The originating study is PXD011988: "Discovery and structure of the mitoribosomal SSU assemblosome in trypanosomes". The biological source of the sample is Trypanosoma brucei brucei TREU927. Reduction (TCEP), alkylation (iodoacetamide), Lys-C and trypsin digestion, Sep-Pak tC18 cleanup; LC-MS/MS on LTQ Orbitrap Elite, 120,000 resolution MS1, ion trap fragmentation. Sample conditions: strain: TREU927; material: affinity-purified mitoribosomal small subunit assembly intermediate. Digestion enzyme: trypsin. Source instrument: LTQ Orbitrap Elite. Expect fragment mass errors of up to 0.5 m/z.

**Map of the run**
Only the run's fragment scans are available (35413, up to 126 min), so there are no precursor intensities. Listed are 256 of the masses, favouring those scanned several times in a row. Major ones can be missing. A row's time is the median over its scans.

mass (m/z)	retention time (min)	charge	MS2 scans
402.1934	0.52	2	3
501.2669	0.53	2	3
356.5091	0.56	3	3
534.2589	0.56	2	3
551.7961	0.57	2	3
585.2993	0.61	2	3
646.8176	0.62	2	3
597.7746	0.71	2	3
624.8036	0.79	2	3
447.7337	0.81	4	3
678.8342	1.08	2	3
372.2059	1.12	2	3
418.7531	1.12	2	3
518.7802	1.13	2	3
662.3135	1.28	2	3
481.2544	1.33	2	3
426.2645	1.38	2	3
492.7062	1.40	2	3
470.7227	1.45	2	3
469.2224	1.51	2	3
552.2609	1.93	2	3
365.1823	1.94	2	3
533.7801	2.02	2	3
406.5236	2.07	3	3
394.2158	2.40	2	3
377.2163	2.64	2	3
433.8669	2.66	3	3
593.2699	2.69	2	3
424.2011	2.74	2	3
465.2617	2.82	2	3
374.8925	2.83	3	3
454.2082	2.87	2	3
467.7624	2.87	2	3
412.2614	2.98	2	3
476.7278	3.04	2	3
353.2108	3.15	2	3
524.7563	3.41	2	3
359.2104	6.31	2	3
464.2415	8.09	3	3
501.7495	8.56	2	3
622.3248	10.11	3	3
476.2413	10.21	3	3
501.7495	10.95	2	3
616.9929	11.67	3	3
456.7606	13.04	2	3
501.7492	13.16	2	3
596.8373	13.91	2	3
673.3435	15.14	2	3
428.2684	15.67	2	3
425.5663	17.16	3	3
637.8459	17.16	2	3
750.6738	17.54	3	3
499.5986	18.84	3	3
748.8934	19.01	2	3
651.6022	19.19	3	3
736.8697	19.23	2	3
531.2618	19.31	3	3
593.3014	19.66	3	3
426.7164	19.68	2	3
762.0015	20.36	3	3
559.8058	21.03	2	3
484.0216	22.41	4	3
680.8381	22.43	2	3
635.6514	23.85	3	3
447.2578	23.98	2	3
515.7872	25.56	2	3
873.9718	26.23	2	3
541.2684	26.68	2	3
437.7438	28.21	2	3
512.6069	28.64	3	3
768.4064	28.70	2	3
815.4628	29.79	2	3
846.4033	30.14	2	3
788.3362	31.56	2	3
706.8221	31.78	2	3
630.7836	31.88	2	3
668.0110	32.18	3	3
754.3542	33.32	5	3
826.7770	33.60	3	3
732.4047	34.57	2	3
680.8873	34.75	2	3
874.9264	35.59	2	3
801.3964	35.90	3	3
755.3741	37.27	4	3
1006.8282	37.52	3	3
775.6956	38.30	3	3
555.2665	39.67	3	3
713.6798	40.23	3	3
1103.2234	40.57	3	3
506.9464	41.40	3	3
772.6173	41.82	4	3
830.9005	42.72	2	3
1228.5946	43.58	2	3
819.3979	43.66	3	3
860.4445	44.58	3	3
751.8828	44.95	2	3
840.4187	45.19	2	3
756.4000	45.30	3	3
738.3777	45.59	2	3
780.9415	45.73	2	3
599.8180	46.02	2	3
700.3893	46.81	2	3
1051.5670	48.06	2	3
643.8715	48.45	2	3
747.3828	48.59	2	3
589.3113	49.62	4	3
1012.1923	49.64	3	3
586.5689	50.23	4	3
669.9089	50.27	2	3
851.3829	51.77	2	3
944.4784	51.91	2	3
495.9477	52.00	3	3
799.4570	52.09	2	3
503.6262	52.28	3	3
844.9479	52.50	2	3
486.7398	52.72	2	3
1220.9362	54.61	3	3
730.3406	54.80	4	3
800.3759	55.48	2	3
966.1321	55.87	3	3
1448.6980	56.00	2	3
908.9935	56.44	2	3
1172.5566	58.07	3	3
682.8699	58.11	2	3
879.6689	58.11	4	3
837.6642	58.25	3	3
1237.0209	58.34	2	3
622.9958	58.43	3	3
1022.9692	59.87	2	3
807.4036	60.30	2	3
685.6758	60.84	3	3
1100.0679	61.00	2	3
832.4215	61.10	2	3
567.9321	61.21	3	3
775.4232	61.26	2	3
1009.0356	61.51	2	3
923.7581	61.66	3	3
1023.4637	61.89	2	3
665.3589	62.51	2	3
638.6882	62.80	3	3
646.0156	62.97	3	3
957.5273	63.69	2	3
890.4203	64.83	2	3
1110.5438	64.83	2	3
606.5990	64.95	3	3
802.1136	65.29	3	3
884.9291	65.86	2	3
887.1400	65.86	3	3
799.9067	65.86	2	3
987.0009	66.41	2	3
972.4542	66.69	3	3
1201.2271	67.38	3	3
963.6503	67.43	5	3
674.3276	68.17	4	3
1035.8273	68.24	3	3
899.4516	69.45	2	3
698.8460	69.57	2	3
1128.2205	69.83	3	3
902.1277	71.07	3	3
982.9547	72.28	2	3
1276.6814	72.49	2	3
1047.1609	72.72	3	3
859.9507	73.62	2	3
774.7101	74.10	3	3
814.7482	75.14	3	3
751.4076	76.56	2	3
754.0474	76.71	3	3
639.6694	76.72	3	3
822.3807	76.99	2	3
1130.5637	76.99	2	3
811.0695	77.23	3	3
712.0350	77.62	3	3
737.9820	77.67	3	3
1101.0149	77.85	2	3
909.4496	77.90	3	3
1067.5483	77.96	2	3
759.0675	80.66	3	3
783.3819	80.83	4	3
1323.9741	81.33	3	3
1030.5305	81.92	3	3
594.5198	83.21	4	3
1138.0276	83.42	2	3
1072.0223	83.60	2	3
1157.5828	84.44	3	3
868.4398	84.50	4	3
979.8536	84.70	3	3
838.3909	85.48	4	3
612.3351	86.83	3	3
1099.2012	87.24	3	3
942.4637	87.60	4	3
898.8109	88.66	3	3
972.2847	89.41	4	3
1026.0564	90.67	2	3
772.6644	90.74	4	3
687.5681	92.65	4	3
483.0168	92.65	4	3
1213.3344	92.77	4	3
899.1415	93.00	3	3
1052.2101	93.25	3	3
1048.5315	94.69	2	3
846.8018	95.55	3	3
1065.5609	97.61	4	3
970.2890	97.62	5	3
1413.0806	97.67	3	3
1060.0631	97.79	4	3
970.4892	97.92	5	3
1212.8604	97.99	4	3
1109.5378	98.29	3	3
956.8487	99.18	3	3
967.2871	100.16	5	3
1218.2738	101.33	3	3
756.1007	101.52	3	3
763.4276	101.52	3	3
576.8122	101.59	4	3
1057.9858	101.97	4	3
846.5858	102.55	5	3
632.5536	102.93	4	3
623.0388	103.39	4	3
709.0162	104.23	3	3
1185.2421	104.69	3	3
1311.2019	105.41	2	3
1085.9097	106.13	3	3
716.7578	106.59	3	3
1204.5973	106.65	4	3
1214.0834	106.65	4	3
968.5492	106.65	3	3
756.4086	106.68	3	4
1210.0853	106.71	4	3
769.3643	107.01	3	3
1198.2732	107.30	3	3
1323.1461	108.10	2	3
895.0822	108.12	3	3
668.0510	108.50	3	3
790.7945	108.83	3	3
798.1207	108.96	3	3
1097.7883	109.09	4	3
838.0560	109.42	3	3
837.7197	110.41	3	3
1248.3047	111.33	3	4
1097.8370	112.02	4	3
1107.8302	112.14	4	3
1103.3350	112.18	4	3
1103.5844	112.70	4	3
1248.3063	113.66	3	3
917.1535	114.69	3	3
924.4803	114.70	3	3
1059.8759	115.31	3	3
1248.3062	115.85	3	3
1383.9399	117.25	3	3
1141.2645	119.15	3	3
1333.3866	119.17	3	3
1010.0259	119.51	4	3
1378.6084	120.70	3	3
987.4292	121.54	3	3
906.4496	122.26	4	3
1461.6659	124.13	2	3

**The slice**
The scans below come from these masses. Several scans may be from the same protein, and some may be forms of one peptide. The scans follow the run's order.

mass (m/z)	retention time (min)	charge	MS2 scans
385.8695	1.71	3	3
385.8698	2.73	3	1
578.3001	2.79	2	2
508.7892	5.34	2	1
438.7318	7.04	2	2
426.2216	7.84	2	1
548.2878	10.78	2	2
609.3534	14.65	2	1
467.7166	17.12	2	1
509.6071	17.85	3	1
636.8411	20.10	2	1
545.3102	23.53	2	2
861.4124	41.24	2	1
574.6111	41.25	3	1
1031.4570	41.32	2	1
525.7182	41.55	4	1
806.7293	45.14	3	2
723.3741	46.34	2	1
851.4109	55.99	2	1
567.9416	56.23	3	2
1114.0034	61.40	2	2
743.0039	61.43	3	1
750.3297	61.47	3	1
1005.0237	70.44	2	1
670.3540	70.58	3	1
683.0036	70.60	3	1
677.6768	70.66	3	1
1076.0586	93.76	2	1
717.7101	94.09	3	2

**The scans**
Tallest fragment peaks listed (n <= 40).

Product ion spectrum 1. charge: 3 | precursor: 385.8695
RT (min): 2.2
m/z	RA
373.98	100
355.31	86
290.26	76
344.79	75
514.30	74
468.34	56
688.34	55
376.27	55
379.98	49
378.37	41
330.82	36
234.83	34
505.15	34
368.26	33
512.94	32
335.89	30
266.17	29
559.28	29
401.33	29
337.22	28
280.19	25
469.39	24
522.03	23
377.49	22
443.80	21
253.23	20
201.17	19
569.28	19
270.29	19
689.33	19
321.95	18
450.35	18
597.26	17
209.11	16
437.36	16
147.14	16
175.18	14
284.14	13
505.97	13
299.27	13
Fragment assignments: 147.14 -> y(1) +K, 284.14 -> y(2) +H, 355.31 -> y(3) +A, 468.34 -> y(4) +L, 234.83 -> y(4)^2, 597.26 -> y(5) +E, 299.27 -> y(5)^2, 443.80 -> y(7)^2 +C[Carbamidomethyl]E, 522.03 -> y(8)^2 +R, 270.29 -> b(2) +LR, 559.28 -> b(4) +C[Carbamidomethyl]E, 280.19 -> b(4)^2, 688.34 -> b(5) +E, 344.79 -> b(5)^2, 401.33 -> b(6)^2 +L, 505.15 -> b(8)^2 +AH, 266.17 -> y(2)-H2O, 253.23 -> b(2)-NH3, 335.89 -> b(5)-H2O^2, 337.22 -> y(3)-H2O or b(8)^3, 379.98 -> prec-H2O^3, 689.33 -> b(5) M+1
Leading candidate: LRC[Carbamidomethyl]EELAHK (very high)
Protein: PROP1-like PPR domain-containing protein (TB927.1.2990, Q4GYS4)

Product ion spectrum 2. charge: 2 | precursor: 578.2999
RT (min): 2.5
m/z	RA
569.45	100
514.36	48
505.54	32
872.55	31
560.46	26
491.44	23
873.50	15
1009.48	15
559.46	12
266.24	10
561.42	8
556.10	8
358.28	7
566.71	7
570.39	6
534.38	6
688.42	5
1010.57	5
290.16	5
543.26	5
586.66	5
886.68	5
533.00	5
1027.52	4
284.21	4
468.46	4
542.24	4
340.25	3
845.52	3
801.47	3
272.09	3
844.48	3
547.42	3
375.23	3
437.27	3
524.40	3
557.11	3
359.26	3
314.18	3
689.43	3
The same neutral mass as scan 1, at another charge and at about the same time. The peaks in common include scan 1's b(4), b(5), b(8)^2, y(2) and y(4).
Fragment assignments: 284.21 -> y(2) +HK, 468.46 -> y(4) +LA, 886.68 -> y(7) +C[Carbamidomethyl]EE, 559.46 -> b(4), 688.42 -> b(5) +E, 801.47 -> b(6) +L, 872.55 -> b(7) +A, 1009.48 -> b(8) +H, 505.54 -> b(8)^2, 266.24 -> y(2)-H2O, 542.24 -> b(4)-NH3, 569.45 -> prec-H2O^2, 689.43 -> b(5) M+1, 873.50 -> b(7) M+1, 1010.57 -> b(8) M+1
Leading candidate: LRC[Carbamidomethyl]EELAHK (very high)
Protein: PROP1-like PPR domain-containing protein (TB927.1.2990, Q4GYS4)

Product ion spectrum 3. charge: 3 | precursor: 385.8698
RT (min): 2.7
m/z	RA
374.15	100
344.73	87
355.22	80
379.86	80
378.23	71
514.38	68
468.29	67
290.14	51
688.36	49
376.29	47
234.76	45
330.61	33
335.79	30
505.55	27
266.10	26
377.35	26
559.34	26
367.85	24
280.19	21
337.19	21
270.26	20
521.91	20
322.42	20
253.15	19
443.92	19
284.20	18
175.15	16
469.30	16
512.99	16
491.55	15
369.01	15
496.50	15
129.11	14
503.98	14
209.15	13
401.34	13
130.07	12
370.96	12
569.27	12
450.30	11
The same precursor as scan 1. Shared peaks include that scan's b(6)^2, b(8)^2, y(2), y(3), y(4), y(4)^2, y(7)^2 and y(8)^2.
Fragment assignments: 284.20 -> y(2) +HK, 355.22 -> y(3) +A, 468.29 -> y(4) +L, 234.76 -> y(4)^2, 443.92 -> y(7)^2 +C[Carbamidomethyl]EE, 521.91 -> y(8)^2 +R, 270.26 -> b(2) +LR, 559.34 -> b(4) +C[Carbamidomethyl]E, 280.19 -> b(4)^2, 688.36 -> b(5) +E, 344.73 -> b(5)^2, 401.34 -> b(6)^2 +L, 505.55 -> b(8)^2 +AH, 129.11 -> y(1)-H2O, 512.99 -> y(8)-H2O^2, 335.79 -> b(5)-H2O^2, 496.50 -> b(8)-H2O^2, 337.19 -> y(3)-H2O or b(8)^3, 379.86 -> prec-H2O^3, 469.30 -> y(4) M+1
Leading candidate: LRC[Carbamidomethyl]EELAHK (very high)
Protein: PROP1-like PPR domain-containing protein (TB927.1.2990, Q4GYS4)

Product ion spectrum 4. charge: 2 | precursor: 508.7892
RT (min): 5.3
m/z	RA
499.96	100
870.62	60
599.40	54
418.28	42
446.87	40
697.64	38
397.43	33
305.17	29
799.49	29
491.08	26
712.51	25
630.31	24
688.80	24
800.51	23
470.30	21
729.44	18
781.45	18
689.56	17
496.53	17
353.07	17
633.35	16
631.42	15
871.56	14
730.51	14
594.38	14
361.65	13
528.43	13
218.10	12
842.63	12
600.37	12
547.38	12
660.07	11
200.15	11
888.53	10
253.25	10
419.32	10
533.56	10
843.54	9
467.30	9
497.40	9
Fragment assignments: 218.10 -> y(2) +AK, 305.17 -> y(3) +S, 418.28 -> y(4) +L, 547.38 -> y(5) +E, 470.30 -> b(4), 599.40 -> b(5) +E, 712.51 -> b(6) +L, 799.49 -> b(7) +S, 870.62 -> b(8) +A, 200.15 -> y(2)-H2O, 729.44 -> y(7)-H2O, 253.25 -> b(2)-NH3, 781.45 -> b(7)-H2O, 499.96 -> prec-H2O^2, 419.32 -> y(4) M+1, 600.37 -> b(5) M+1, 871.56 -> b(8) M+1
Leading candidate: LRAEELSAK (very high)
Protein: PROP1-like PPR domain-containing protein (TB927.1.2990, Q4GYS4)

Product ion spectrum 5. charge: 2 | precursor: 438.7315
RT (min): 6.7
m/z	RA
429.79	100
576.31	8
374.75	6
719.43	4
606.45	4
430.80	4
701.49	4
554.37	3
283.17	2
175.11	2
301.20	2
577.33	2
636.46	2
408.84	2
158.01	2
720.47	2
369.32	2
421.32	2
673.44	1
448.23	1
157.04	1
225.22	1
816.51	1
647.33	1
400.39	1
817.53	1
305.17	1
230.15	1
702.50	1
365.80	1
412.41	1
Fragment assignments: 576.31 -> y(6), 374.75 -> y(8)^2 +TA, 301.20 -> b(4), 283.17 -> b(4)-H2O, 429.79 -> prec-H2O^2, 577.33 -> y(6) M+1
Leading candidate: GATAFGPGAK (moderate)
Protein: PROP1-like PPR domain-containing protein (TB927.1.2990, Q4GYS4), if the peptide is right

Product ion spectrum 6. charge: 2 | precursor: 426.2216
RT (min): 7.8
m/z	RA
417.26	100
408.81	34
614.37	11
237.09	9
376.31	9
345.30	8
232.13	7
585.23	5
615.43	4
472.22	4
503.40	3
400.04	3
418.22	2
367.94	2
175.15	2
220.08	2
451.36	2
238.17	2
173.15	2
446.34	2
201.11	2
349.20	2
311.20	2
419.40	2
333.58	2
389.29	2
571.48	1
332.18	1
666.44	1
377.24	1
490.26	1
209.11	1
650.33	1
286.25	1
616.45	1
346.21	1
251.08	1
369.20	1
Fragment assignments: 175.15 -> y(1) +R, 232.13 -> y(2) +G, 345.30 -> y(3) +I, 503.40 -> y(5) +GT, 417.26 -> prec-H2O^2
Leading candidate: QGYGTIGR (high)
Protein: PROP1-like PPR domain-containing protein (TB927.1.2990, Q4GYS4)

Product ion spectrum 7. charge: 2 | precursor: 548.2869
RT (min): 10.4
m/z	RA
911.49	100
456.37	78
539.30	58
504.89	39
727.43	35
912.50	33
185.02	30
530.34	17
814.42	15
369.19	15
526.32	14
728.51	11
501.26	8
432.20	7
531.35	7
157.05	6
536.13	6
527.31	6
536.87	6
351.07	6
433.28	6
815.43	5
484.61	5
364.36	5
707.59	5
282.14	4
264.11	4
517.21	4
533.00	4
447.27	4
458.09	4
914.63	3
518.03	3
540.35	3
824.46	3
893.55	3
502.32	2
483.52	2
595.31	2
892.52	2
Fragment assignments: 501.26 -> y(5), 727.43 -> y(7) +PE, 364.36 -> y(7)^2, 814.42 -> y(8) +S, 911.49 -> y(9) +P, 456.37 -> y(9)^2, 504.89 -> y(10)^2 +P, 185.02 -> b(2) +SP, 282.14 -> b(3) +P, 369.19 -> b(4) +S, 595.31 -> b(6) +PE, 892.52 -> b(9) +PLS, 893.55 -> y(9)-H2O, 264.11 -> b(3)-H2O, 351.07 -> b(4)-H2O, 157.05 -> a(2), 539.30 -> prec-H2O^2, 502.32 -> y(5) M+1, 728.51 -> y(7) M+1, 815.43 -> y(8) M+1, 912.50 -> y(9) M+1
Leading candidate: SPPSPEPLSGK (very high)
Protein: PROP1-like PPR domain-containing protein (TB927.1.2990, Q4GYS4)

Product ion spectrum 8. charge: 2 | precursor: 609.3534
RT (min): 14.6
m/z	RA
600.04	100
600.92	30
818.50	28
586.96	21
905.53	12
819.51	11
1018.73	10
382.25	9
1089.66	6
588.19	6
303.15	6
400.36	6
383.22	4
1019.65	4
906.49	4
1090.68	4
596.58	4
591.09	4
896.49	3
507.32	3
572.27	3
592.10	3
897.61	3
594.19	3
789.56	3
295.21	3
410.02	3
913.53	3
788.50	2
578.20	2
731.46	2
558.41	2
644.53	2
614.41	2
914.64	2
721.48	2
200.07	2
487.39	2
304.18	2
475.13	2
Fragment assignments: 487.39 -> y(4), 558.41 -> y(5) +A, 721.48 -> y(6) +Y, 818.50 -> y(7) +P, 410.02 -> y(7)^2, 905.53 -> y(8) +S, 1018.73 -> y(9) +L, 1089.66 -> y(10) +A, 400.36 -> b(4), 731.46 -> b(7) +PYA, 295.21 -> b(3)-H2O, 382.25 -> b(4)-H2O, 913.53 -> b(9)-NH3, 600.04 -> prec-H2O^2, 819.51 -> y(7) M+1, 906.49 -> y(8) M+1, 1019.65 -> y(9) M+1, 1090.68 -> y(10) M+1
Leading candidate: KALSPYAQALR (very high)
Protein: PROP1-like PPR domain-containing protein (TB927.1.2990, Q4GYS4)

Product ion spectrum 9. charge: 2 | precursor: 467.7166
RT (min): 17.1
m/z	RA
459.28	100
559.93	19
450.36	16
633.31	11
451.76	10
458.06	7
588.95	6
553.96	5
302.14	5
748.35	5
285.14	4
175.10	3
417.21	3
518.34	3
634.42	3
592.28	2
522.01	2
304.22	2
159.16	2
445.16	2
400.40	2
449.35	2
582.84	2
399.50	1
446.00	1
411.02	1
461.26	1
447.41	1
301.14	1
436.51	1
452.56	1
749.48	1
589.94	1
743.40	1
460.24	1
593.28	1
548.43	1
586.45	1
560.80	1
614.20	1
Fragment assignments: 175.10 -> y(1) +R, 304.22 -> y(2) +E, 633.31 -> y(5) +DTI, 748.35 -> y(6) +D, 302.14 -> b(2) +WD, 285.14 -> b(2)-NH3, 634.42 -> y(5) M+1, 749.48 -> y(6) M+1
Leading candidate: WDDTIER (high)
Protein: PROP1-like PPR domain-containing protein (TB927.1.2990, Q4GYS4)

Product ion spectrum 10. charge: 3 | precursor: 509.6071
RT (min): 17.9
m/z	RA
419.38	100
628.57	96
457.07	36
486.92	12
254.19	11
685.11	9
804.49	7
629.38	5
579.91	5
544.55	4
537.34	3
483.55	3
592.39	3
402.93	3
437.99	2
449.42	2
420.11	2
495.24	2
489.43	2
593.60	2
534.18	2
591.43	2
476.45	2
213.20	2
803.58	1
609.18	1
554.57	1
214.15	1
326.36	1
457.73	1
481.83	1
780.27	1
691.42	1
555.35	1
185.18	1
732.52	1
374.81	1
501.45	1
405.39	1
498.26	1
Fragment assignments: 486.92 -> y(8)^2, 544.55 -> y(9)^2 +D, 579.91 -> y(10)^2 +A, 628.57 -> y(11)^2 +P, 419.38 -> y(11)^3, 685.11 -> y(12)^2 +L, 457.07 -> y(12)^3, 437.99 -> b(8)^2, 254.19 -> b(3)-H2O, 537.34 -> b(6)-H2O
Leading candidate: GTLPADYRPPVQGR (very high)
Protein: PROP1-like PPR domain-containing protein (TB927.1.2990, Q4GYS4)

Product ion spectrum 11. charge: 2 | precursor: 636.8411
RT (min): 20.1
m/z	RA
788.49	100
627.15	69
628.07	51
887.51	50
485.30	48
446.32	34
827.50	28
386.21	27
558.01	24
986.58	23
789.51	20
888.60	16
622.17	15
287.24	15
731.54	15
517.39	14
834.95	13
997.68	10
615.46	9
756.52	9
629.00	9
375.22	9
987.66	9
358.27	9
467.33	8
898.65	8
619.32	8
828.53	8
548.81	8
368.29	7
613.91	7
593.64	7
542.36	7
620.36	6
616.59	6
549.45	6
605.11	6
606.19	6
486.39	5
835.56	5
Fragment assignments: 375.22 -> y(3) +VEK, 446.32 -> y(4) +A, 517.39 -> y(5) +A, 731.54 -> y(7) +DV, 788.49 -> y(8) +G, 887.51 -> y(9) +V, 986.58 -> y(10) +V, 558.01 -> y(11)^2 +Q, 593.64 -> y(12)^2 +A, 287.24 -> b(3) +SAQ, 386.21 -> b(4) +V, 485.30 -> b(5) +V, 542.36 -> b(6) +G, 756.52 -> b(8) +DV, 827.50 -> b(9) +A, 898.65 -> b(10) +A, 997.68 -> b(11) +V, 368.29 -> b(4)-H2O, 467.33 -> b(5)-H2O, 358.27 -> a(4) or y(3)-NH3, 486.39 -> b(5) M+1, 789.51 -> y(8) M+1, 828.53 -> b(9) M+1, 888.60 -> y(9) M+1, 987.66 -> y(10) M+1
Leading candidate: SAQVVGDVAAVEK (very high)
Protein: PROP1-like PPR domain-containing protein (TB927.1.2990, Q4GYS4)

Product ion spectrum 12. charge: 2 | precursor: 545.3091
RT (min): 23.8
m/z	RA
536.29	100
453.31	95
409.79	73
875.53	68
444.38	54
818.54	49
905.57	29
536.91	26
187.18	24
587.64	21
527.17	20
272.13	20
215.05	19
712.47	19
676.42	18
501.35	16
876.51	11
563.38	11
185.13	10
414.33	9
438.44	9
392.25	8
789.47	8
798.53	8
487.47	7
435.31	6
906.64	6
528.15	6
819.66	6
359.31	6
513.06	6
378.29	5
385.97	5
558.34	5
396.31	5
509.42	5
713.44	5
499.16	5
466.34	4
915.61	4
Against scan 8, the neutral mass is about 128.09 Da lighter. Shared peaks include that scan's y(4), y(5), y(7), y(7)^2 and y(8). Shifted by that mass: that scan's b(4) to 272.13 (b(3) here).
Fragment assignments: 359.31 -> y(3) +ALR, 487.47 -> y(4) +Q, 558.34 -> y(5) +A, 818.54 -> y(7) +PY, 409.79 -> y(7)^2, 905.57 -> y(8) +S, 453.31 -> y(8)^2, 185.13 -> b(2) +AL, 272.13 -> b(3) +S, 915.61 -> b(9), 444.38 -> y(8)-H2O^2, 536.29 -> prec-H2O^2, 819.66 -> y(7) M+1, 906.64 -> y(8) M+1
Leading candidate: ALSPYAQALR (moderate)
Protein: PROP1-like PPR domain-containing protein (TB927.1.2990, Q4GYS4), if the peptide is right

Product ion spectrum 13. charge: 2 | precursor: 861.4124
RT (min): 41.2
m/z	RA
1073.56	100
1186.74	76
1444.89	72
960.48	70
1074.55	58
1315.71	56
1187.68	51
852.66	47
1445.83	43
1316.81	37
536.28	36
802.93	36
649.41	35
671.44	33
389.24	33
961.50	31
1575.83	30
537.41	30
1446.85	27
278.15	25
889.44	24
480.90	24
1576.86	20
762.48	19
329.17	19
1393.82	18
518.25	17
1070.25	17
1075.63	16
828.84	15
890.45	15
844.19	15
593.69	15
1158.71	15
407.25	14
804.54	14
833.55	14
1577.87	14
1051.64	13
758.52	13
Fragment assignments: 278.15 -> y(2) +MK, 407.25 -> y(3) +E, 536.28 -> y(4) +E, 649.41 -> y(5) +I, 762.48 -> y(6) +L, 833.55 -> y(7) +A, 1051.64 -> y(9) +SM, 1393.82 -> y(12) +VNE, 329.17 -> b(3) +RGD, 671.44 -> b(6) +VNE, 758.52 -> b(7) +S, 889.44 -> b(8) +M, 960.48 -> b(9) +A, 480.90 -> b(9)^2, 1073.56 -> b(10) +L, 1186.74 -> b(11) +I, 1315.71 -> b(12) +E, 1444.89 -> b(13) +E, 1575.83 -> b(14) +M, 389.24 -> y(3)-H2O, 518.25 -> y(4)-H2O, 1158.71 -> a(11), 852.66 -> prec-H2O^2, 890.45 -> b(8) M+1, 961.50 -> b(9) M+1, 1074.55 -> b(10) M+1, 1187.68 -> b(11) M+1, 1316.81 -> b(12) M+1, 1445.83 -> b(13) M+1, 1576.86 -> b(14) M+1
Leading candidate: RGDVNESMALIEEMK (very high)
Protein: PROP1-like PPR domain-containing protein (TB927.1.2990, Q4GYS4)

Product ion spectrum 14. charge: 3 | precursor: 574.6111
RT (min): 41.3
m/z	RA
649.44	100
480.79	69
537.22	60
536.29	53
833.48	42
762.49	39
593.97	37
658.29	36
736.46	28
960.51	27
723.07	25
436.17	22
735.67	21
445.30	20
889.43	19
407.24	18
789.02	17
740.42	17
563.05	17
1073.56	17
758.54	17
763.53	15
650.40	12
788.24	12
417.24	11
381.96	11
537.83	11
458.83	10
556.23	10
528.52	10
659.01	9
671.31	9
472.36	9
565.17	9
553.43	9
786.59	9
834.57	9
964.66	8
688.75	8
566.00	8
The same neutral mass as scan 13, at another charge and at about the same time. Recurring here: scan 13's b(9), b(9)^2, b(10), y(3), y(4), y(5), y(6) and y(7).
Fragment assignments: 407.24 -> y(3) +EMK, 536.29 -> y(4) +E, 649.44 -> y(5) +I, 762.49 -> y(6) +L, 381.96 -> y(6)^2, 833.48 -> y(7) +A, 417.24 -> y(7)^2, 964.66 -> y(8) +M, 671.31 -> b(6), 758.54 -> b(7) +S, 889.43 -> b(8) +M, 445.30 -> b(8)^2, 960.51 -> b(9) +A, 480.79 -> b(9)^2, 1073.56 -> b(10) +L, 537.22 -> b(10)^2, 593.97 -> b(11)^2 +I, 658.29 -> b(12)^2 +E, 723.07 -> b(13)^2 +E, 740.42 -> b(7)-H2O, 528.52 -> b(10)-H2O^2, 650.40 -> y(5) M+1, 763.53 -> y(6) M+1, 834.57 -> y(7) M+1
Leading candidate: RGDVNESMALIEEMK (very high)
Protein: PROP1-like PPR domain-containing protein (TB927.1.2990, Q4GYS4)

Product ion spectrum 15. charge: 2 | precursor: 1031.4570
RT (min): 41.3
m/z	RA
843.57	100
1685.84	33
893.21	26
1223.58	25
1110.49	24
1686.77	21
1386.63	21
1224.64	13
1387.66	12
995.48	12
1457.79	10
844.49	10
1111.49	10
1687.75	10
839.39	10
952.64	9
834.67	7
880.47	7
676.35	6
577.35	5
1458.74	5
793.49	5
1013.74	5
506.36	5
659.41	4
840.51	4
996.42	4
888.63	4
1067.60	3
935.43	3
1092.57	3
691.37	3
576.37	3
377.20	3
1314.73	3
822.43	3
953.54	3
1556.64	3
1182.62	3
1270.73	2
Fragment assignments: 506.36 -> y(5), 793.49 -> y(8) +SEA, 880.47 -> y(9) +S, 995.48 -> y(10) +D, 1110.49 -> y(11) +D, 1223.58 -> y(12) +I, 1386.63 -> y(13) +Y, 1457.79 -> y(14) +A, 1685.84 -> y(16) +PM, 843.57 -> y(16)^2, 893.21 -> y(17)^2 +V, 377.20 -> b(3) +YNV, 676.35 -> b(6) +PMA, 839.39 -> b(7) +Y, 952.64 -> b(8) +I, 1067.60 -> b(9) +D, 1182.62 -> b(10) +D, 1556.64 -> b(14), 1092.57 -> y(11)-H2O, 659.41 -> b(6)-NH3, 822.43 -> b(7)-NH3, 935.43 -> b(8)-NH3, 840.51 -> b(7) M+1, 953.54 -> b(8) M+1, 996.42 -> y(10) M+1, 1111.49 -> y(11) M+1, 1224.64 -> y(12) M+1, 1387.66 -> y(13) M+1, 1458.74 -> y(14) M+1, 1686.77 -> y(16) M+1
Leading candidate: YNVPMAYIDDSSEASNASK (very high)
Protein: PROP1-like PPR domain-containing protein (TB927.1.2990, Q4GYS4)

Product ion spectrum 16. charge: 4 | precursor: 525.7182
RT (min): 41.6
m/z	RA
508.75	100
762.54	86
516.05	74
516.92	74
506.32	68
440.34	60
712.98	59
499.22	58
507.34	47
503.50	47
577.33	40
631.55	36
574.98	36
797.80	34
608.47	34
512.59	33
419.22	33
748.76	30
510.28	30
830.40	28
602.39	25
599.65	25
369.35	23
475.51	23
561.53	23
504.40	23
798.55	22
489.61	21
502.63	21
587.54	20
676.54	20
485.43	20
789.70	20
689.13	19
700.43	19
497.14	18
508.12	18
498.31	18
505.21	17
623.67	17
Fragment assignments: 419.22 -> y(4), 506.32 -> y(5) +S, 577.33 -> y(6) +A, 574.98 -> y(11)^2, 631.55 -> y(12)^2 +I, 712.98 -> y(13)^2 +Y, 748.76 -> y(14)^2 +A, 676.54 -> b(6), 762.54 -> b(13)^2, 797.80 -> b(14)^2 +A
Leading candidate: YNVPMAYIDDSSEASNASK with a calcium ion in place of two protons (+37.947 Da) (unlocalised) (high)
Protein: PROP1-like PPR domain-containing protein (TB927.1.2990, Q4GYS4)

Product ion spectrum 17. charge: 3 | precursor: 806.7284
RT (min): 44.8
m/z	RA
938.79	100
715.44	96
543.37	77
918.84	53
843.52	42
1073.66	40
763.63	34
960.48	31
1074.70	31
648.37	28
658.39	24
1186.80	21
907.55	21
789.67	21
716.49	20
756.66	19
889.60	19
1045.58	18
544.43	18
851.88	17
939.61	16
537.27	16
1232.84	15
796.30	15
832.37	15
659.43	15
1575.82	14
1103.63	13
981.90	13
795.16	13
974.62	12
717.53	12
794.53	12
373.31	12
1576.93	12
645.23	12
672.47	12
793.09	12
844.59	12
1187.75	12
Relative to scan 14, this peptide measures about 696.35 Da heavier. Recurring here: scan 14's b(9), b(10) and b(10)^2. Shifted by that mass: that scan's y(3) to 1103.63 (y(10) here).
Fragment assignments: 373.31 -> y(3) +TPR, 543.37 -> y(5) +GI, 658.39 -> y(6) +N[Deamidated], 715.44 -> y(7) +G, 843.52 -> y(8) +K, 974.62 -> y(9) +M, 1103.63 -> y(10) +E, 960.48 -> b(9), 1073.66 -> b(10) +L, 537.27 -> b(10)^2, 1575.82 -> b(14), 645.23 -> b(18)^3, 756.66 -> y(14)-H2O^2, 938.79 -> b(17)^2 or y(17)^2, 1045.58 -> y(19)^2 or a(10), 544.43 -> y(5) M+1, 716.49 -> y(7) M+1, 844.59 -> y(8) M+1, 1074.70 -> b(10) M+1, 1576.93 -> b(14) M+1
Leading candidate: RGDVNESMALIEEMKGN[Deamidated]GITPR (high)
Protein: PROP1-like PPR domain-containing protein (TB927.1.2990, Q4GYS4)

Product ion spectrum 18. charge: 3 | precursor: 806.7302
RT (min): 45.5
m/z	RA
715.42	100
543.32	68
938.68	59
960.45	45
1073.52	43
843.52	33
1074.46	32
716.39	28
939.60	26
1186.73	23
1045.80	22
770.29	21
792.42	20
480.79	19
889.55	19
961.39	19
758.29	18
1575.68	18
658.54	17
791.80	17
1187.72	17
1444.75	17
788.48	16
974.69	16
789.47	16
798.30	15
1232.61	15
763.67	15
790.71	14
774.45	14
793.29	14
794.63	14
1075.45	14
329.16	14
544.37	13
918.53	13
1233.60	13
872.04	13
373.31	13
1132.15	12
Same precursor as scan 17. Shared peaks include scan 17's b(9), b(10), b(14), y(3), y(5), y(7), y(8) and y(9).
Fragment assignments: 373.31 -> y(3) +TPR, 543.32 -> y(5) +GI, 715.42 -> y(7) +GN[Deamidated], 843.52 -> y(8) +K, 974.69 -> y(9) +M, 1232.61 -> y(11) +EE, 1045.80 -> y(19)^2, 329.16 -> b(3) +RGD, 758.29 -> b(7), 889.55 -> b(8) +M, 960.45 -> b(9) +A, 480.79 -> b(9)^2, 1073.52 -> b(10) +L, 1186.73 -> b(11) +I, 1444.75 -> b(13) +EE, 1575.68 -> b(14) +M, 788.48 -> b(14)^2, 938.68 -> b(17)^2 +KGN[Deamidated], 872.04 -> b(16)-H2O^2, 658.54 -> y(6) or b(12)^2, 544.37 -> y(5) M+1, 716.39 -> y(7) M+1, 961.39 -> b(9) M+1, 1074.46 -> b(10) M+1, 1187.72 -> b(11) M+1, 1233.60 -> y(11) M+1
Leading candidate: RGDVNESMALIEEMKGN[Deamidated]GITPR (high)
Protein: PROP1-like PPR domain-containing protein (TB927.1.2990, Q4GYS4)

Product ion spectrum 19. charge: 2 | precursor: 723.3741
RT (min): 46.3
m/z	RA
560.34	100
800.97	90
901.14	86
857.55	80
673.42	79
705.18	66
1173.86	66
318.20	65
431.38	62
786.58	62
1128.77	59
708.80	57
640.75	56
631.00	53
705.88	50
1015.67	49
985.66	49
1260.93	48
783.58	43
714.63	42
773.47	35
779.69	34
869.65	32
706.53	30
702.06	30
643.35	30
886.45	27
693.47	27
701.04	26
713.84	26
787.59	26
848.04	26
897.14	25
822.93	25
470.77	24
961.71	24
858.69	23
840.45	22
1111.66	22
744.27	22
Fragment assignments: 318.20 -> y(3) +GNK, 431.38 -> y(4) +I, 560.34 -> y(5) +E, 673.42 -> y(6) +L, 786.58 -> y(7) +L, 857.55 -> y(8) +A, 985.66 -> y(9) +Q, 1173.86 -> y(11) +GM, 1260.93 -> y(12) +S, 631.00 -> y(12)^2, 773.47 -> b(8), 886.45 -> b(9) +L, 1015.67 -> b(10) +E, 1128.77 -> b(11) +I, 840.45 -> y(8)-NH3, 643.35 -> b(7)-NH3, 1111.66 -> b(11)-NH3, 714.63 -> prec-H2O^2, 787.59 -> y(7) M+1, 858.69 -> y(8) M+1
Leading candidate: NASGMQALLEIGNK (very high)
Protein: PROP1-like PPR domain-containing protein (TB927.1.2990, Q4GYS4)

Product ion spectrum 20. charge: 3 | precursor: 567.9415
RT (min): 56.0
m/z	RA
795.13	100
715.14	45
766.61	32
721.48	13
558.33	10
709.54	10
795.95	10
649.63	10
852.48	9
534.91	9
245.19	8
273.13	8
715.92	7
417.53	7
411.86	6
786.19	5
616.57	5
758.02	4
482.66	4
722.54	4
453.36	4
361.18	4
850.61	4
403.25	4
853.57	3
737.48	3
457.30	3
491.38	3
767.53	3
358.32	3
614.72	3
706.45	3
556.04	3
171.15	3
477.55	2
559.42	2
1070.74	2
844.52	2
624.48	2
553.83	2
Fragment assignments: 457.30 -> y(3) +FYK, 558.33 -> y(4) +T, 721.48 -> y(5) +Y, 852.48 -> y(6) +M, 616.57 -> y(9)^2 +HEL, 709.54 -> y(10)^2 +W, 766.61 -> y(11)^2 +N, 795.13 -> y(12)^2 +G, 171.15 -> b(2) +IG, 737.48 -> b(6), 850.61 -> b(7) +L, 491.38 -> b(8)^2 +M, 453.36 -> b(4)-H2O, 559.42 -> y(4) M+1, 722.54 -> y(5) M+1, 853.57 -> y(6) M+1
Leading candidate: IGNWHELMYTFYK (very high)
Protein: PROP1-like PPR domain-containing protein (TB927.1.2990, Q4GYS4)

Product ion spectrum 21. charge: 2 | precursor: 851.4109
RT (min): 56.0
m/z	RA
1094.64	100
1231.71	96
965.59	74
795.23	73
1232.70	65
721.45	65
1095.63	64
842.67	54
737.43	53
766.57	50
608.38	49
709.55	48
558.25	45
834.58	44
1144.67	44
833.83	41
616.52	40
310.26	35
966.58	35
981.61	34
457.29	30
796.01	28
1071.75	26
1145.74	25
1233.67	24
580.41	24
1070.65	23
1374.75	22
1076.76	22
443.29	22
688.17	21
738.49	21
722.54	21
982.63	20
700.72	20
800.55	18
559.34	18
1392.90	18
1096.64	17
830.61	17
The same neutral mass as scan 20, at another charge and at about the same time. Recurring here: that scan's b(6), y(3), y(4), y(5), y(9)^2, y(10)^2, y(11)^2 and y(12)^2.
Fragment assignments: 310.26 -> y(2) +YK, 457.29 -> y(3) +F, 558.25 -> y(4) +T, 721.45 -> y(5) +Y, 965.59 -> y(7) +LM, 1094.64 -> y(8) +E, 1231.71 -> y(9) +H, 616.52 -> y(9)^2, 709.55 -> y(10)^2 +W, 766.57 -> y(11)^2 +N, 795.23 -> y(12)^2 +G, 608.38 -> b(5), 737.43 -> b(6) +E, 981.61 -> b(8) +LM, 1144.67 -> b(9) +Y, 1392.90 -> b(11) +TF, 1374.75 -> b(11)-H2O, 443.29 -> a(4), 580.41 -> a(5), 842.67 -> prec-H2O^2, 559.34 -> y(4) M+1, 722.54 -> y(5) M+1, 738.49 -> b(6) M+1, 966.58 -> y(7) M+1, 982.63 -> b(8) M+1, 1095.63 -> y(8) M+1, 1145.74 -> b(9) M+1, 1232.70 -> y(9) M+1
Leading candidate: IGNWHELMYTFYK (very high)
Protein: PROP1-like PPR domain-containing protein (TB927.1.2990, Q4GYS4)

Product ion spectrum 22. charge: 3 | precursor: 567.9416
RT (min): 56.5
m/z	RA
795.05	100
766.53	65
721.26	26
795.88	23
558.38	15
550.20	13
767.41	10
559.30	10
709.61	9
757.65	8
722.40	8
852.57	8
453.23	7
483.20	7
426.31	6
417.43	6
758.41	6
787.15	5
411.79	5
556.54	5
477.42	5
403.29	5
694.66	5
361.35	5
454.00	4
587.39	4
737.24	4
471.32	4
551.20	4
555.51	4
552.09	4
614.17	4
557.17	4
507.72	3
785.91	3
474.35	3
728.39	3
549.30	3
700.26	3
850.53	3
Same precursor as scan 20. Recurring here: scan 20's b(7), y(4), y(5), y(6), y(10)^2, y(11)^2 and y(12)^2.
Fragment assignments: 558.38 -> y(4), 721.26 -> y(5) +Y, 852.57 -> y(6) +M, 709.61 -> y(10)^2, 766.53 -> y(11)^2 +N, 795.05 -> y(12)^2 +G, 471.32 -> b(4), 850.53 -> b(7) +HEL, 757.65 -> y(11)-H2O^2, 722.40 -> y(5) M+1
Leading candidate: IGNWHELMYTFYK (very high)
Protein: PROP1-like PPR domain-containing protein (TB927.1.2990, Q4GYS4)

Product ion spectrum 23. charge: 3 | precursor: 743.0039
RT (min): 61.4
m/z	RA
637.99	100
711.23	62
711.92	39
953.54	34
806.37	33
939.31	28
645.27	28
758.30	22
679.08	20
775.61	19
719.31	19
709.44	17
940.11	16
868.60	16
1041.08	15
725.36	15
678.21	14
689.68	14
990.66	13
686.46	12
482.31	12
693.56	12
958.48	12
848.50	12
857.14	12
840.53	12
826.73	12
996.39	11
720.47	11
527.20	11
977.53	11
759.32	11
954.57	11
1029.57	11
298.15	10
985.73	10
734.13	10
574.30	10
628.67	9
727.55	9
Fragment assignments: 719.31 -> y(6), 848.50 -> y(7) +E, 977.53 -> y(8) +E, 637.99 -> y(11)^2 +PAE, 711.23 -> y(12)^2 +F, 775.61 -> y(13)^2 +Q, 868.60 -> y(14)^2 +W, 985.73 -> y(16)^2 +YA, 678.21 -> b(5), 806.37 -> b(6) +Q, 953.54 -> b(7) +F, 990.66 -> b(16)^2, 1041.08 -> b(17)^2 +T, 574.30 -> y(5)-NH3, 720.47 -> y(6) M+1, 954.57 -> b(7) M+1
Leading candidate: WAYAWQFPAEEEQDDITK (high)
Protein: PROP1-like PPR domain-containing protein (TB927.1.2990, Q4GYS4)

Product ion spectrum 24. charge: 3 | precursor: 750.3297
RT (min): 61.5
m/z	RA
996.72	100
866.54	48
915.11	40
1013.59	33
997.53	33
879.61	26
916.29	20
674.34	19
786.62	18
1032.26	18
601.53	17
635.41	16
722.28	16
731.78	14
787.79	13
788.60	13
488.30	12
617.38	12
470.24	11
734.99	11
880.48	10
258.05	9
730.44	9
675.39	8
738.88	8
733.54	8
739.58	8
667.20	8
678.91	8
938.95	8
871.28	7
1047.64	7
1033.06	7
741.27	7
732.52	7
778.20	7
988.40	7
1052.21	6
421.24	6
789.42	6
Fragment assignments: 722.28 -> y(12)^2, 786.62 -> y(13)^2 +Q, 879.61 -> y(14)^2 +W, 915.11 -> y(15)^2 +A, 996.72 -> y(16)^2 +Y, 1032.26 -> y(17)^2 +A, 258.05 -> b(2) +WA, 421.24 -> b(3) +Y, 1052.21 -> b(17)^2
Leading candidate: WAYAWQFPAEEEQDDITK and a sodium ion in place of a proton (+21.982 Da), position not fixed by the fragments (low)
Protein: PROP1-like PPR domain-containing protein (TB927.1.2990, Q4GYS4), if the peptide is right

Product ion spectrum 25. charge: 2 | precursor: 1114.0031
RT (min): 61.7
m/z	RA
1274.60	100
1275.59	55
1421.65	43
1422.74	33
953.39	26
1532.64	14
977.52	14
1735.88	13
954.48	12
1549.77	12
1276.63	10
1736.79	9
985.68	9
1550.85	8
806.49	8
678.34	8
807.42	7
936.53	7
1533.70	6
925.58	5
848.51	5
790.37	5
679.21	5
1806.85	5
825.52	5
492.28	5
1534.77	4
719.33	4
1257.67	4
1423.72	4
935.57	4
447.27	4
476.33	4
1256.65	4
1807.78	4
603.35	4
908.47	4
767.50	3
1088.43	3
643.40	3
The same neutral mass as scan 23, at another charge and at about the same time. The peaks in common include scan 23's b(5), b(6), b(7), y(6), y(7), y(8) and y(16)^2.
Fragment assignments: 476.33 -> y(4), 719.33 -> y(6) +QD, 848.51 -> y(7) +E, 977.52 -> y(8) +E, 1274.60 -> y(11) +PAE, 1421.65 -> y(12) +F, 1549.77 -> y(13) +Q, 1735.88 -> y(14) +W, 1806.85 -> y(15) +A, 985.68 -> y(16)^2 +Y, 492.28 -> b(4), 678.34 -> b(5) +W, 806.49 -> b(6) +Q, 953.39 -> b(7) +F, 1088.43 -> y(9)-H2O, 1256.65 -> y(11)-H2O, 1257.67 -> y(11)-NH3, 1532.64 -> y(13)-NH3, 935.57 -> b(7)-H2O, 936.53 -> b(7)-NH3, 925.58 -> a(7), 954.48 -> b(7) M+1, 1275.59 -> y(11) M+1, 1422.74 -> y(12) M+1, 1533.70 -> y(13)-NH3 M+1, 1550.85 -> y(13) M+1, 1736.79 -> y(14) M+1, 1807.78 -> y(15) M+1
Leading candidate: WAYAWQFPAEEEQDDITK (very high)
Protein: PROP1-like PPR domain-containing protein (TB927.1.2990, Q4GYS4)

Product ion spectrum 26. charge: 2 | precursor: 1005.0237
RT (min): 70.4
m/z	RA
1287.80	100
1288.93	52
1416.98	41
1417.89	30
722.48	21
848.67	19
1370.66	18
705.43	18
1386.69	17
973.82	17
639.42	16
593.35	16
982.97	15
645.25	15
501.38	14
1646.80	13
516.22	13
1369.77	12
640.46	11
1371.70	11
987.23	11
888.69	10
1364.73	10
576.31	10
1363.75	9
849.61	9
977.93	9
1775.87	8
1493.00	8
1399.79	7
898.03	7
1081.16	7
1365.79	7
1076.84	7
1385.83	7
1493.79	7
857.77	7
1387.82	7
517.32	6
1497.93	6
Fragment assignments: 501.38 -> y(4), 848.67 -> y(7) +TFV, 1076.84 -> y(9) +EV, 1287.80 -> y(11) +PN, 1416.98 -> y(12) +E, 593.35 -> b(5), 722.48 -> b(6) +E, 1399.79 -> y(12)-NH3, 576.31 -> b(5)-NH3, 705.43 -> b(6)-NH3, 849.61 -> y(7) M+1, 1288.93 -> y(11) M+1, 1417.89 -> y(12) M+1
Leading candidate: MYANIEPNEVTFVLQLK (high)
Protein: PROP1-like PPR domain-containing protein (TB927.1.2990, Q4GYS4)

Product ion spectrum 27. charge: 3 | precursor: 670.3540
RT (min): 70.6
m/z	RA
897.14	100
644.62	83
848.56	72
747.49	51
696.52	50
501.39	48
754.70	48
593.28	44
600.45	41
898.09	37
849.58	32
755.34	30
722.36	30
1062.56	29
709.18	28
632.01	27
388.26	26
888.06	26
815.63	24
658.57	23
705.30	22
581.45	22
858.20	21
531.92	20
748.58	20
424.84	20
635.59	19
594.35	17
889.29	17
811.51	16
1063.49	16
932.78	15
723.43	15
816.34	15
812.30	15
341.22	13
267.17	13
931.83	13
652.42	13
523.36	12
The same neutral mass as scan 26, in a different charge state and at about the same time. Shared peaks include scan 26's b(5), b(6), y(4) and y(7).
Fragment assignments: 388.26 -> y(3) +QLK, 501.39 -> y(4) +L, 600.45 -> y(5) +V, 747.49 -> y(6) +F, 848.56 -> y(7) +T, 424.84 -> y(7)^2, 644.62 -> y(11)^2, 709.18 -> y(12)^2 +E, 858.20 -> y(15)^2 +ANI, 593.28 -> b(5), 722.36 -> b(6) +E, 1062.56 -> b(9) +PNE, 531.92 -> b(9)^2, 581.45 -> b(10)^2 +V, 632.01 -> b(11)^2 +T, 754.70 -> b(13)^2 +FV, 811.51 -> b(14)^2 +L, 635.59 -> y(11)-H2O^2, 696.52 -> b(12)-H2O^2, 267.17 -> a(2), 705.30 -> b(6)-NH3 or b(12)^2, 594.35 -> b(5) M+1, 723.43 -> b(6) M+1, 748.58 -> y(6) M+1, 849.58 -> y(7) M+1, 1063.49 -> b(9) M+1
Leading candidate: MYANIEPNEVTFVLQLK (very high)
Protein: PROP1-like PPR domain-containing protein (TB927.1.2990, Q4GYS4)

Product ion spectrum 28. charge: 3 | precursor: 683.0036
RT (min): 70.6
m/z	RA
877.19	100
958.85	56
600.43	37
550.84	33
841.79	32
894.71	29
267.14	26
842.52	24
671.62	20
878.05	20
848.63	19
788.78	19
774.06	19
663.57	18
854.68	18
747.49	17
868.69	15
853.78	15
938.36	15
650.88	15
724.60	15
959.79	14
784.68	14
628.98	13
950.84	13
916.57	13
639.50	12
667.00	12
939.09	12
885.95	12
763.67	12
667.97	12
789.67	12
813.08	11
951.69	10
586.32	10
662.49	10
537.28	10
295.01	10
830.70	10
Relative to scan 27, this peptide measures about 37.95 Da heavier. Shared peaks include scan 27's y(5), y(6) and y(7). Shifted by that mass, divided by the ion's charge: that scan's b(9)^2 to 550.84, b(11)^2 to 650.88, b(13)^2 to 774.06, y(11)^2 to 663.57, y(15)^2 to 877.19.
Fragment assignments: 600.43 -> y(5), 747.49 -> y(6) +F, 848.63 -> y(7) +T, 663.57 -> y(11)^2, 784.68 -> y(13)^2 +IE, 841.79 -> y(14)^2 +N, 877.19 -> y(15)^2 +A, 958.85 -> y(16)^2 +Y, 295.01 -> b(2) +MY, 550.84 -> b(9)^2, 650.88 -> b(11)^2 +VT, 724.60 -> b(12)^2 +F, 774.06 -> b(13)^2 +V, 894.71 -> b(15)^2 +LQ, 950.84 -> b(16)^2 +L, 267.14 -> a(2)
Leading candidate: MYANIEPNEVTFVLQLK + a potassium ion in place of a proton (+37.956 Da) (site open) (high)
Protein: PROP1-like PPR domain-containing protein (TB927.1.2990, Q4GYS4)

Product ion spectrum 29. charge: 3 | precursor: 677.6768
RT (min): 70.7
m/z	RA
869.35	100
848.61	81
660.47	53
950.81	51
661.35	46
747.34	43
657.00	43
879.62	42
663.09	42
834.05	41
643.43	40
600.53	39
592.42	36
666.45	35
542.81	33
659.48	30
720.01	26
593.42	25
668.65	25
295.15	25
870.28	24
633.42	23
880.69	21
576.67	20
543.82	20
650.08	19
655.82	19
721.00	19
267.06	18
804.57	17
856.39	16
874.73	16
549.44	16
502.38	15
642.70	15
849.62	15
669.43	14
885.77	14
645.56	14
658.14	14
Against scan 27, this peptide measures about 21.97 Da heavier. Recurring here: that scan's y(5) and y(7). Shifted by that mass, divided by the ion's charge: scan 27's b(9)^2 to 542.81, b(10)^2 to 592.42, y(11)^2 to 655.82, y(12)^2 to 720.01, y(15)^2 to 869.35.
Fragment assignments: 600.53 -> y(5), 848.61 -> y(7) +TF, 655.82 -> y(11)^2, 720.01 -> y(12)^2 +E, 869.35 -> y(15)^2 +ANI, 950.81 -> y(16)^2 +Y, 295.15 -> b(2) +MY, 542.81 -> b(9)^2, 592.42 -> b(10)^2 +V, 849.62 -> y(7) M+1
Leading candidate: MYANIEPNEVTFVLQLK with a sodium ion in place of a proton (+21.982 Da); the site is not settled (high)
Protein: PROP1-like PPR domain-containing protein (TB927.1.2990, Q4GYS4)

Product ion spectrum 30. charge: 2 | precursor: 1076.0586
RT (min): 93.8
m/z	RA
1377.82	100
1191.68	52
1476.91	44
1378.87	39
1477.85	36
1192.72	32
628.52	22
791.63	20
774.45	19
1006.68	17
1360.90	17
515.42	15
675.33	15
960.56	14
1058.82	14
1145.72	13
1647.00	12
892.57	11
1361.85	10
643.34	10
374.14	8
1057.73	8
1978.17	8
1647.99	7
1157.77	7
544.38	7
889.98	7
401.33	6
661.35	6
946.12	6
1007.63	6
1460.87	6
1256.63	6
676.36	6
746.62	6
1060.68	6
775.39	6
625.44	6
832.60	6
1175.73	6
Fragment assignments: 401.33 -> y(3) +LIR, 515.42 -> y(4) +N, 628.52 -> y(5) +L, 791.63 -> y(6) +Y, 892.57 -> y(7) +T, 1006.68 -> y(8) +N, 1191.68 -> y(10) +NA, 1377.82 -> y(11) +W, 1476.91 -> y(12) +V, 1647.00 -> y(14) +GI, 946.12 -> y(16)^2 +LM, 374.14 -> b(3) +MEL, 675.33 -> b(6) +MGI, 774.45 -> b(7) +V, 960.56 -> b(8) +W, 1145.72 -> b(10) +NA, 1060.68 -> y(9)-NH3, 544.38 -> b(5)-H2O, 746.62 -> a(7), 1360.90 -> b(12) or y(11)-NH3, 676.36 -> b(6) M+1, 775.39 -> b(7) M+1, 1007.63 -> y(8) M+1, 1192.72 -> y(10) M+1, 1378.87 -> y(11) M+1, 1477.85 -> y(12) M+1, 1647.99 -> y(14) M+1
Leading candidate: MELMGIVWNANTYLNLIR (very high)
Protein: PROP1-like PPR domain-containing protein (TB927.1.2990, Q4GYS4)

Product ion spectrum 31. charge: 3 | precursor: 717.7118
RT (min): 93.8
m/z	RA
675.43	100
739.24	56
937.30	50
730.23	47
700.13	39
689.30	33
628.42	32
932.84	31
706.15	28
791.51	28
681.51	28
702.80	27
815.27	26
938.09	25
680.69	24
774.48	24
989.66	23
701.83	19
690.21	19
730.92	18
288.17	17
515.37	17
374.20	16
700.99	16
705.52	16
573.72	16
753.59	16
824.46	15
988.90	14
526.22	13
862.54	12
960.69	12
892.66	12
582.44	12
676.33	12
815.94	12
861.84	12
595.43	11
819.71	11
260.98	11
Same neutral mass as scan 30, at another charge and at about the same time. Shared peaks include that scan's b(3), b(6), y(4), y(5), y(6) and y(7).
Fragment assignments: 288.17 -> y(2) +IR, 515.37 -> y(4) +NL, 628.42 -> y(5) +L, 791.51 -> y(6) +Y, 892.66 -> y(7) +T, 689.30 -> y(11)^2, 739.24 -> y(12)^2 +V, 260.98 -> b(2) +ME, 374.20 -> b(3) +L, 675.43 -> b(6) +MGI, 932.84 -> b(16)^2, 988.90 -> b(17)^2 +I, 753.59 -> b(13)-H2O^2, 774.48 -> b(7) or y(6)-NH3, 676.33 -> b(6) M+1
Leading candidate: MELMGIVWNANTYLNLIR (high)
Protein: PROP1-like PPR domain-containing protein (TB927.1.2990, Q4GYS4)

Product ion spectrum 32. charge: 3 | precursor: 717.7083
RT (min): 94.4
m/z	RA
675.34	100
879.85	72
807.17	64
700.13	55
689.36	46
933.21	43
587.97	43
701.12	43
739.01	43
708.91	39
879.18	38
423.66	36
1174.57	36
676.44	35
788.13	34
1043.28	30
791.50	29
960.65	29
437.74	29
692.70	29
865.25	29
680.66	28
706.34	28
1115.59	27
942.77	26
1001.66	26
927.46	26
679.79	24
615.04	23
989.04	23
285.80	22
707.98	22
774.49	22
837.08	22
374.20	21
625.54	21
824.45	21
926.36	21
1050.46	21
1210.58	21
Same neutral mass as scan 30, in a different charge state. Shared peaks include scan 30's b(3), b(6), b(8) and y(6).
Fragment assignments: 791.50 -> y(6), 689.36 -> y(11)^2, 739.01 -> y(12)^2 +V, 374.20 -> b(3) +MEL, 675.34 -> b(6) +MGI, 960.65 -> b(8) +VW, 989.04 -> b(17)^2, 1001.66 -> y(17)-H2O^2, 680.66 -> y(11)-H2O^2 or b(12)^2, 774.49 -> b(7) or y(6)-NH3, 676.44 -> b(6) M+1
Leading candidate: MELMGIVWNANTYLNLIR (high)
Protein: PROP1-like PPR domain-containing protein (TB927.1.2990, Q4GYS4)

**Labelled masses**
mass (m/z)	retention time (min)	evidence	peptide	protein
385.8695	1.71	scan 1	LRC[Carbamidomethyl]EELAHK	PROP1-like PPR domain-containing protein (Q4GYS4)
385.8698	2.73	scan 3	LRC[Carbamidomethyl]EELAHK	PROP1-like PPR domain-containing protein (Q4GYS4)
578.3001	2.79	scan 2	LRC[Carbamidomethyl]EELAHK	PROP1-like PPR domain-containing protein (Q4GYS4)
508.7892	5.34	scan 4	LRAEELSAK	PROP1-like PPR domain-containing protein (Q4GYS4)
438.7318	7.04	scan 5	GATAFGPGAK (uncertain)	PROP1-like PPR domain-containing protein (Q4GYS4), if the peptide is right
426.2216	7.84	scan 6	QGYGTIGR	PROP1-like PPR domain-containing protein (Q4GYS4)
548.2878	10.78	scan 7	SPPSPEPLSGK	PROP1-like PPR domain-containing protein (Q4GYS4)
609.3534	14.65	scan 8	KALSPYAQALR	PROP1-like PPR domain-containing protein (Q4GYS4)
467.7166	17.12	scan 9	WDDTIER	PROP1-like PPR domain-containing protein (Q4GYS4)
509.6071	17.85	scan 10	GTLPADYRPPVQGR	PROP1-like PPR domain-containing protein (Q4GYS4)
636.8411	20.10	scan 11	SAQVVGDVAAVEK	PROP1-like PPR domain-containing protein (Q4GYS4)
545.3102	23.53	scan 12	ALSPYAQALR (uncertain)	PROP1-like PPR domain-containing protein (Q4GYS4), if the peptide is right
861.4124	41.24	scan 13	RGDVNESMALIEEMK	PROP1-like PPR domain-containing protein (Q4GYS4)
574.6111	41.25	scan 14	RGDVNESMALIEEMK	PROP1-like PPR domain-containing protein (Q4GYS4)
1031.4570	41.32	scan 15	YNVPMAYIDDSSEASNASK	PROP1-like PPR domain-containing protein (Q4GYS4)
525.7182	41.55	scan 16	YNVPMAYIDDSSEASNASK with a calcium ion in place of two protons (+37.947 Da); the site is not settled	PROP1-like PPR domain-containing protein (Q4GYS4)
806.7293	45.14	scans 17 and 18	RGDVNESMALIEEMKGN[Deamidated]GITPR	PROP1-like PPR domain-containing protein (Q4GYS4)
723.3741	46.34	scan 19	NASGMQALLEIGNK	PROP1-like PPR domain-containing protein (Q4GYS4)
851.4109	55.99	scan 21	IGNWHELMYTFYK	PROP1-like PPR domain-containing protein (Q4GYS4)
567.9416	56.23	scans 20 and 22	IGNWHELMYTFYK	PROP1-like PPR domain-containing protein (Q4GYS4)
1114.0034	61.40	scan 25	WAYAWQFPAEEEQDDITK	PROP1-like PPR domain-containing protein (Q4GYS4)
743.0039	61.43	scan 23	WAYAWQFPAEEEQDDITK	PROP1-like PPR domain-containing protein (Q4GYS4)
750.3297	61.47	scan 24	WAYAWQFPAEEEQDDITK plus a sodium ion in place of a proton (+21.982 Da), site not determined (only a guess)	PROP1-like PPR domain-containing protein (Q4GYS4), if the peptide is right
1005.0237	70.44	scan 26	MYANIEPNEVTFVLQLK	PROP1-like PPR domain-containing protein (Q4GYS4)
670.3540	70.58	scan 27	MYANIEPNEVTFVLQLK	PROP1-like PPR domain-containing protein (Q4GYS4)
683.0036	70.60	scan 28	MYANIEPNEVTFVLQLK with a potassium ion in place of a proton (+37.956 Da); the site is not settled	PROP1-like PPR domain-containing protein (Q4GYS4)
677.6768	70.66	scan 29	MYANIEPNEVTFVLQLK, carrying a sodium ion in place of a proton (+21.982 Da) at an undetermined site	PROP1-like PPR domain-containing protein (Q4GYS4)
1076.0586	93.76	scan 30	MELMGIVWNANTYLNLIR	PROP1-like PPR domain-containing protein (Q4GYS4)
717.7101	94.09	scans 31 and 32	MELMGIVWNANTYLNLIR	PROP1-like PPR domain-containing protein (Q4GYS4)

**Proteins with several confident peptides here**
- Scans 1, 2, 3, 4, 6, 7, 8, 9, 10, 11, 13, 14, 15, 16, 17, 18, 19, 20, 21, 22, 23, 25, 26, 27, 28, 29, 30, 31 and 32: 16 peptides of PROP1-like PPR domain-containing protein (TB927.1.2990, Q4GYS4). These scans cover residues 10-20, 45-83, 88-101, 105-115, 164-191, 219-226, 254-288, 304-320 and 372-411 of its 1024 residues. Scans 5, 12 and 24 may belong here too.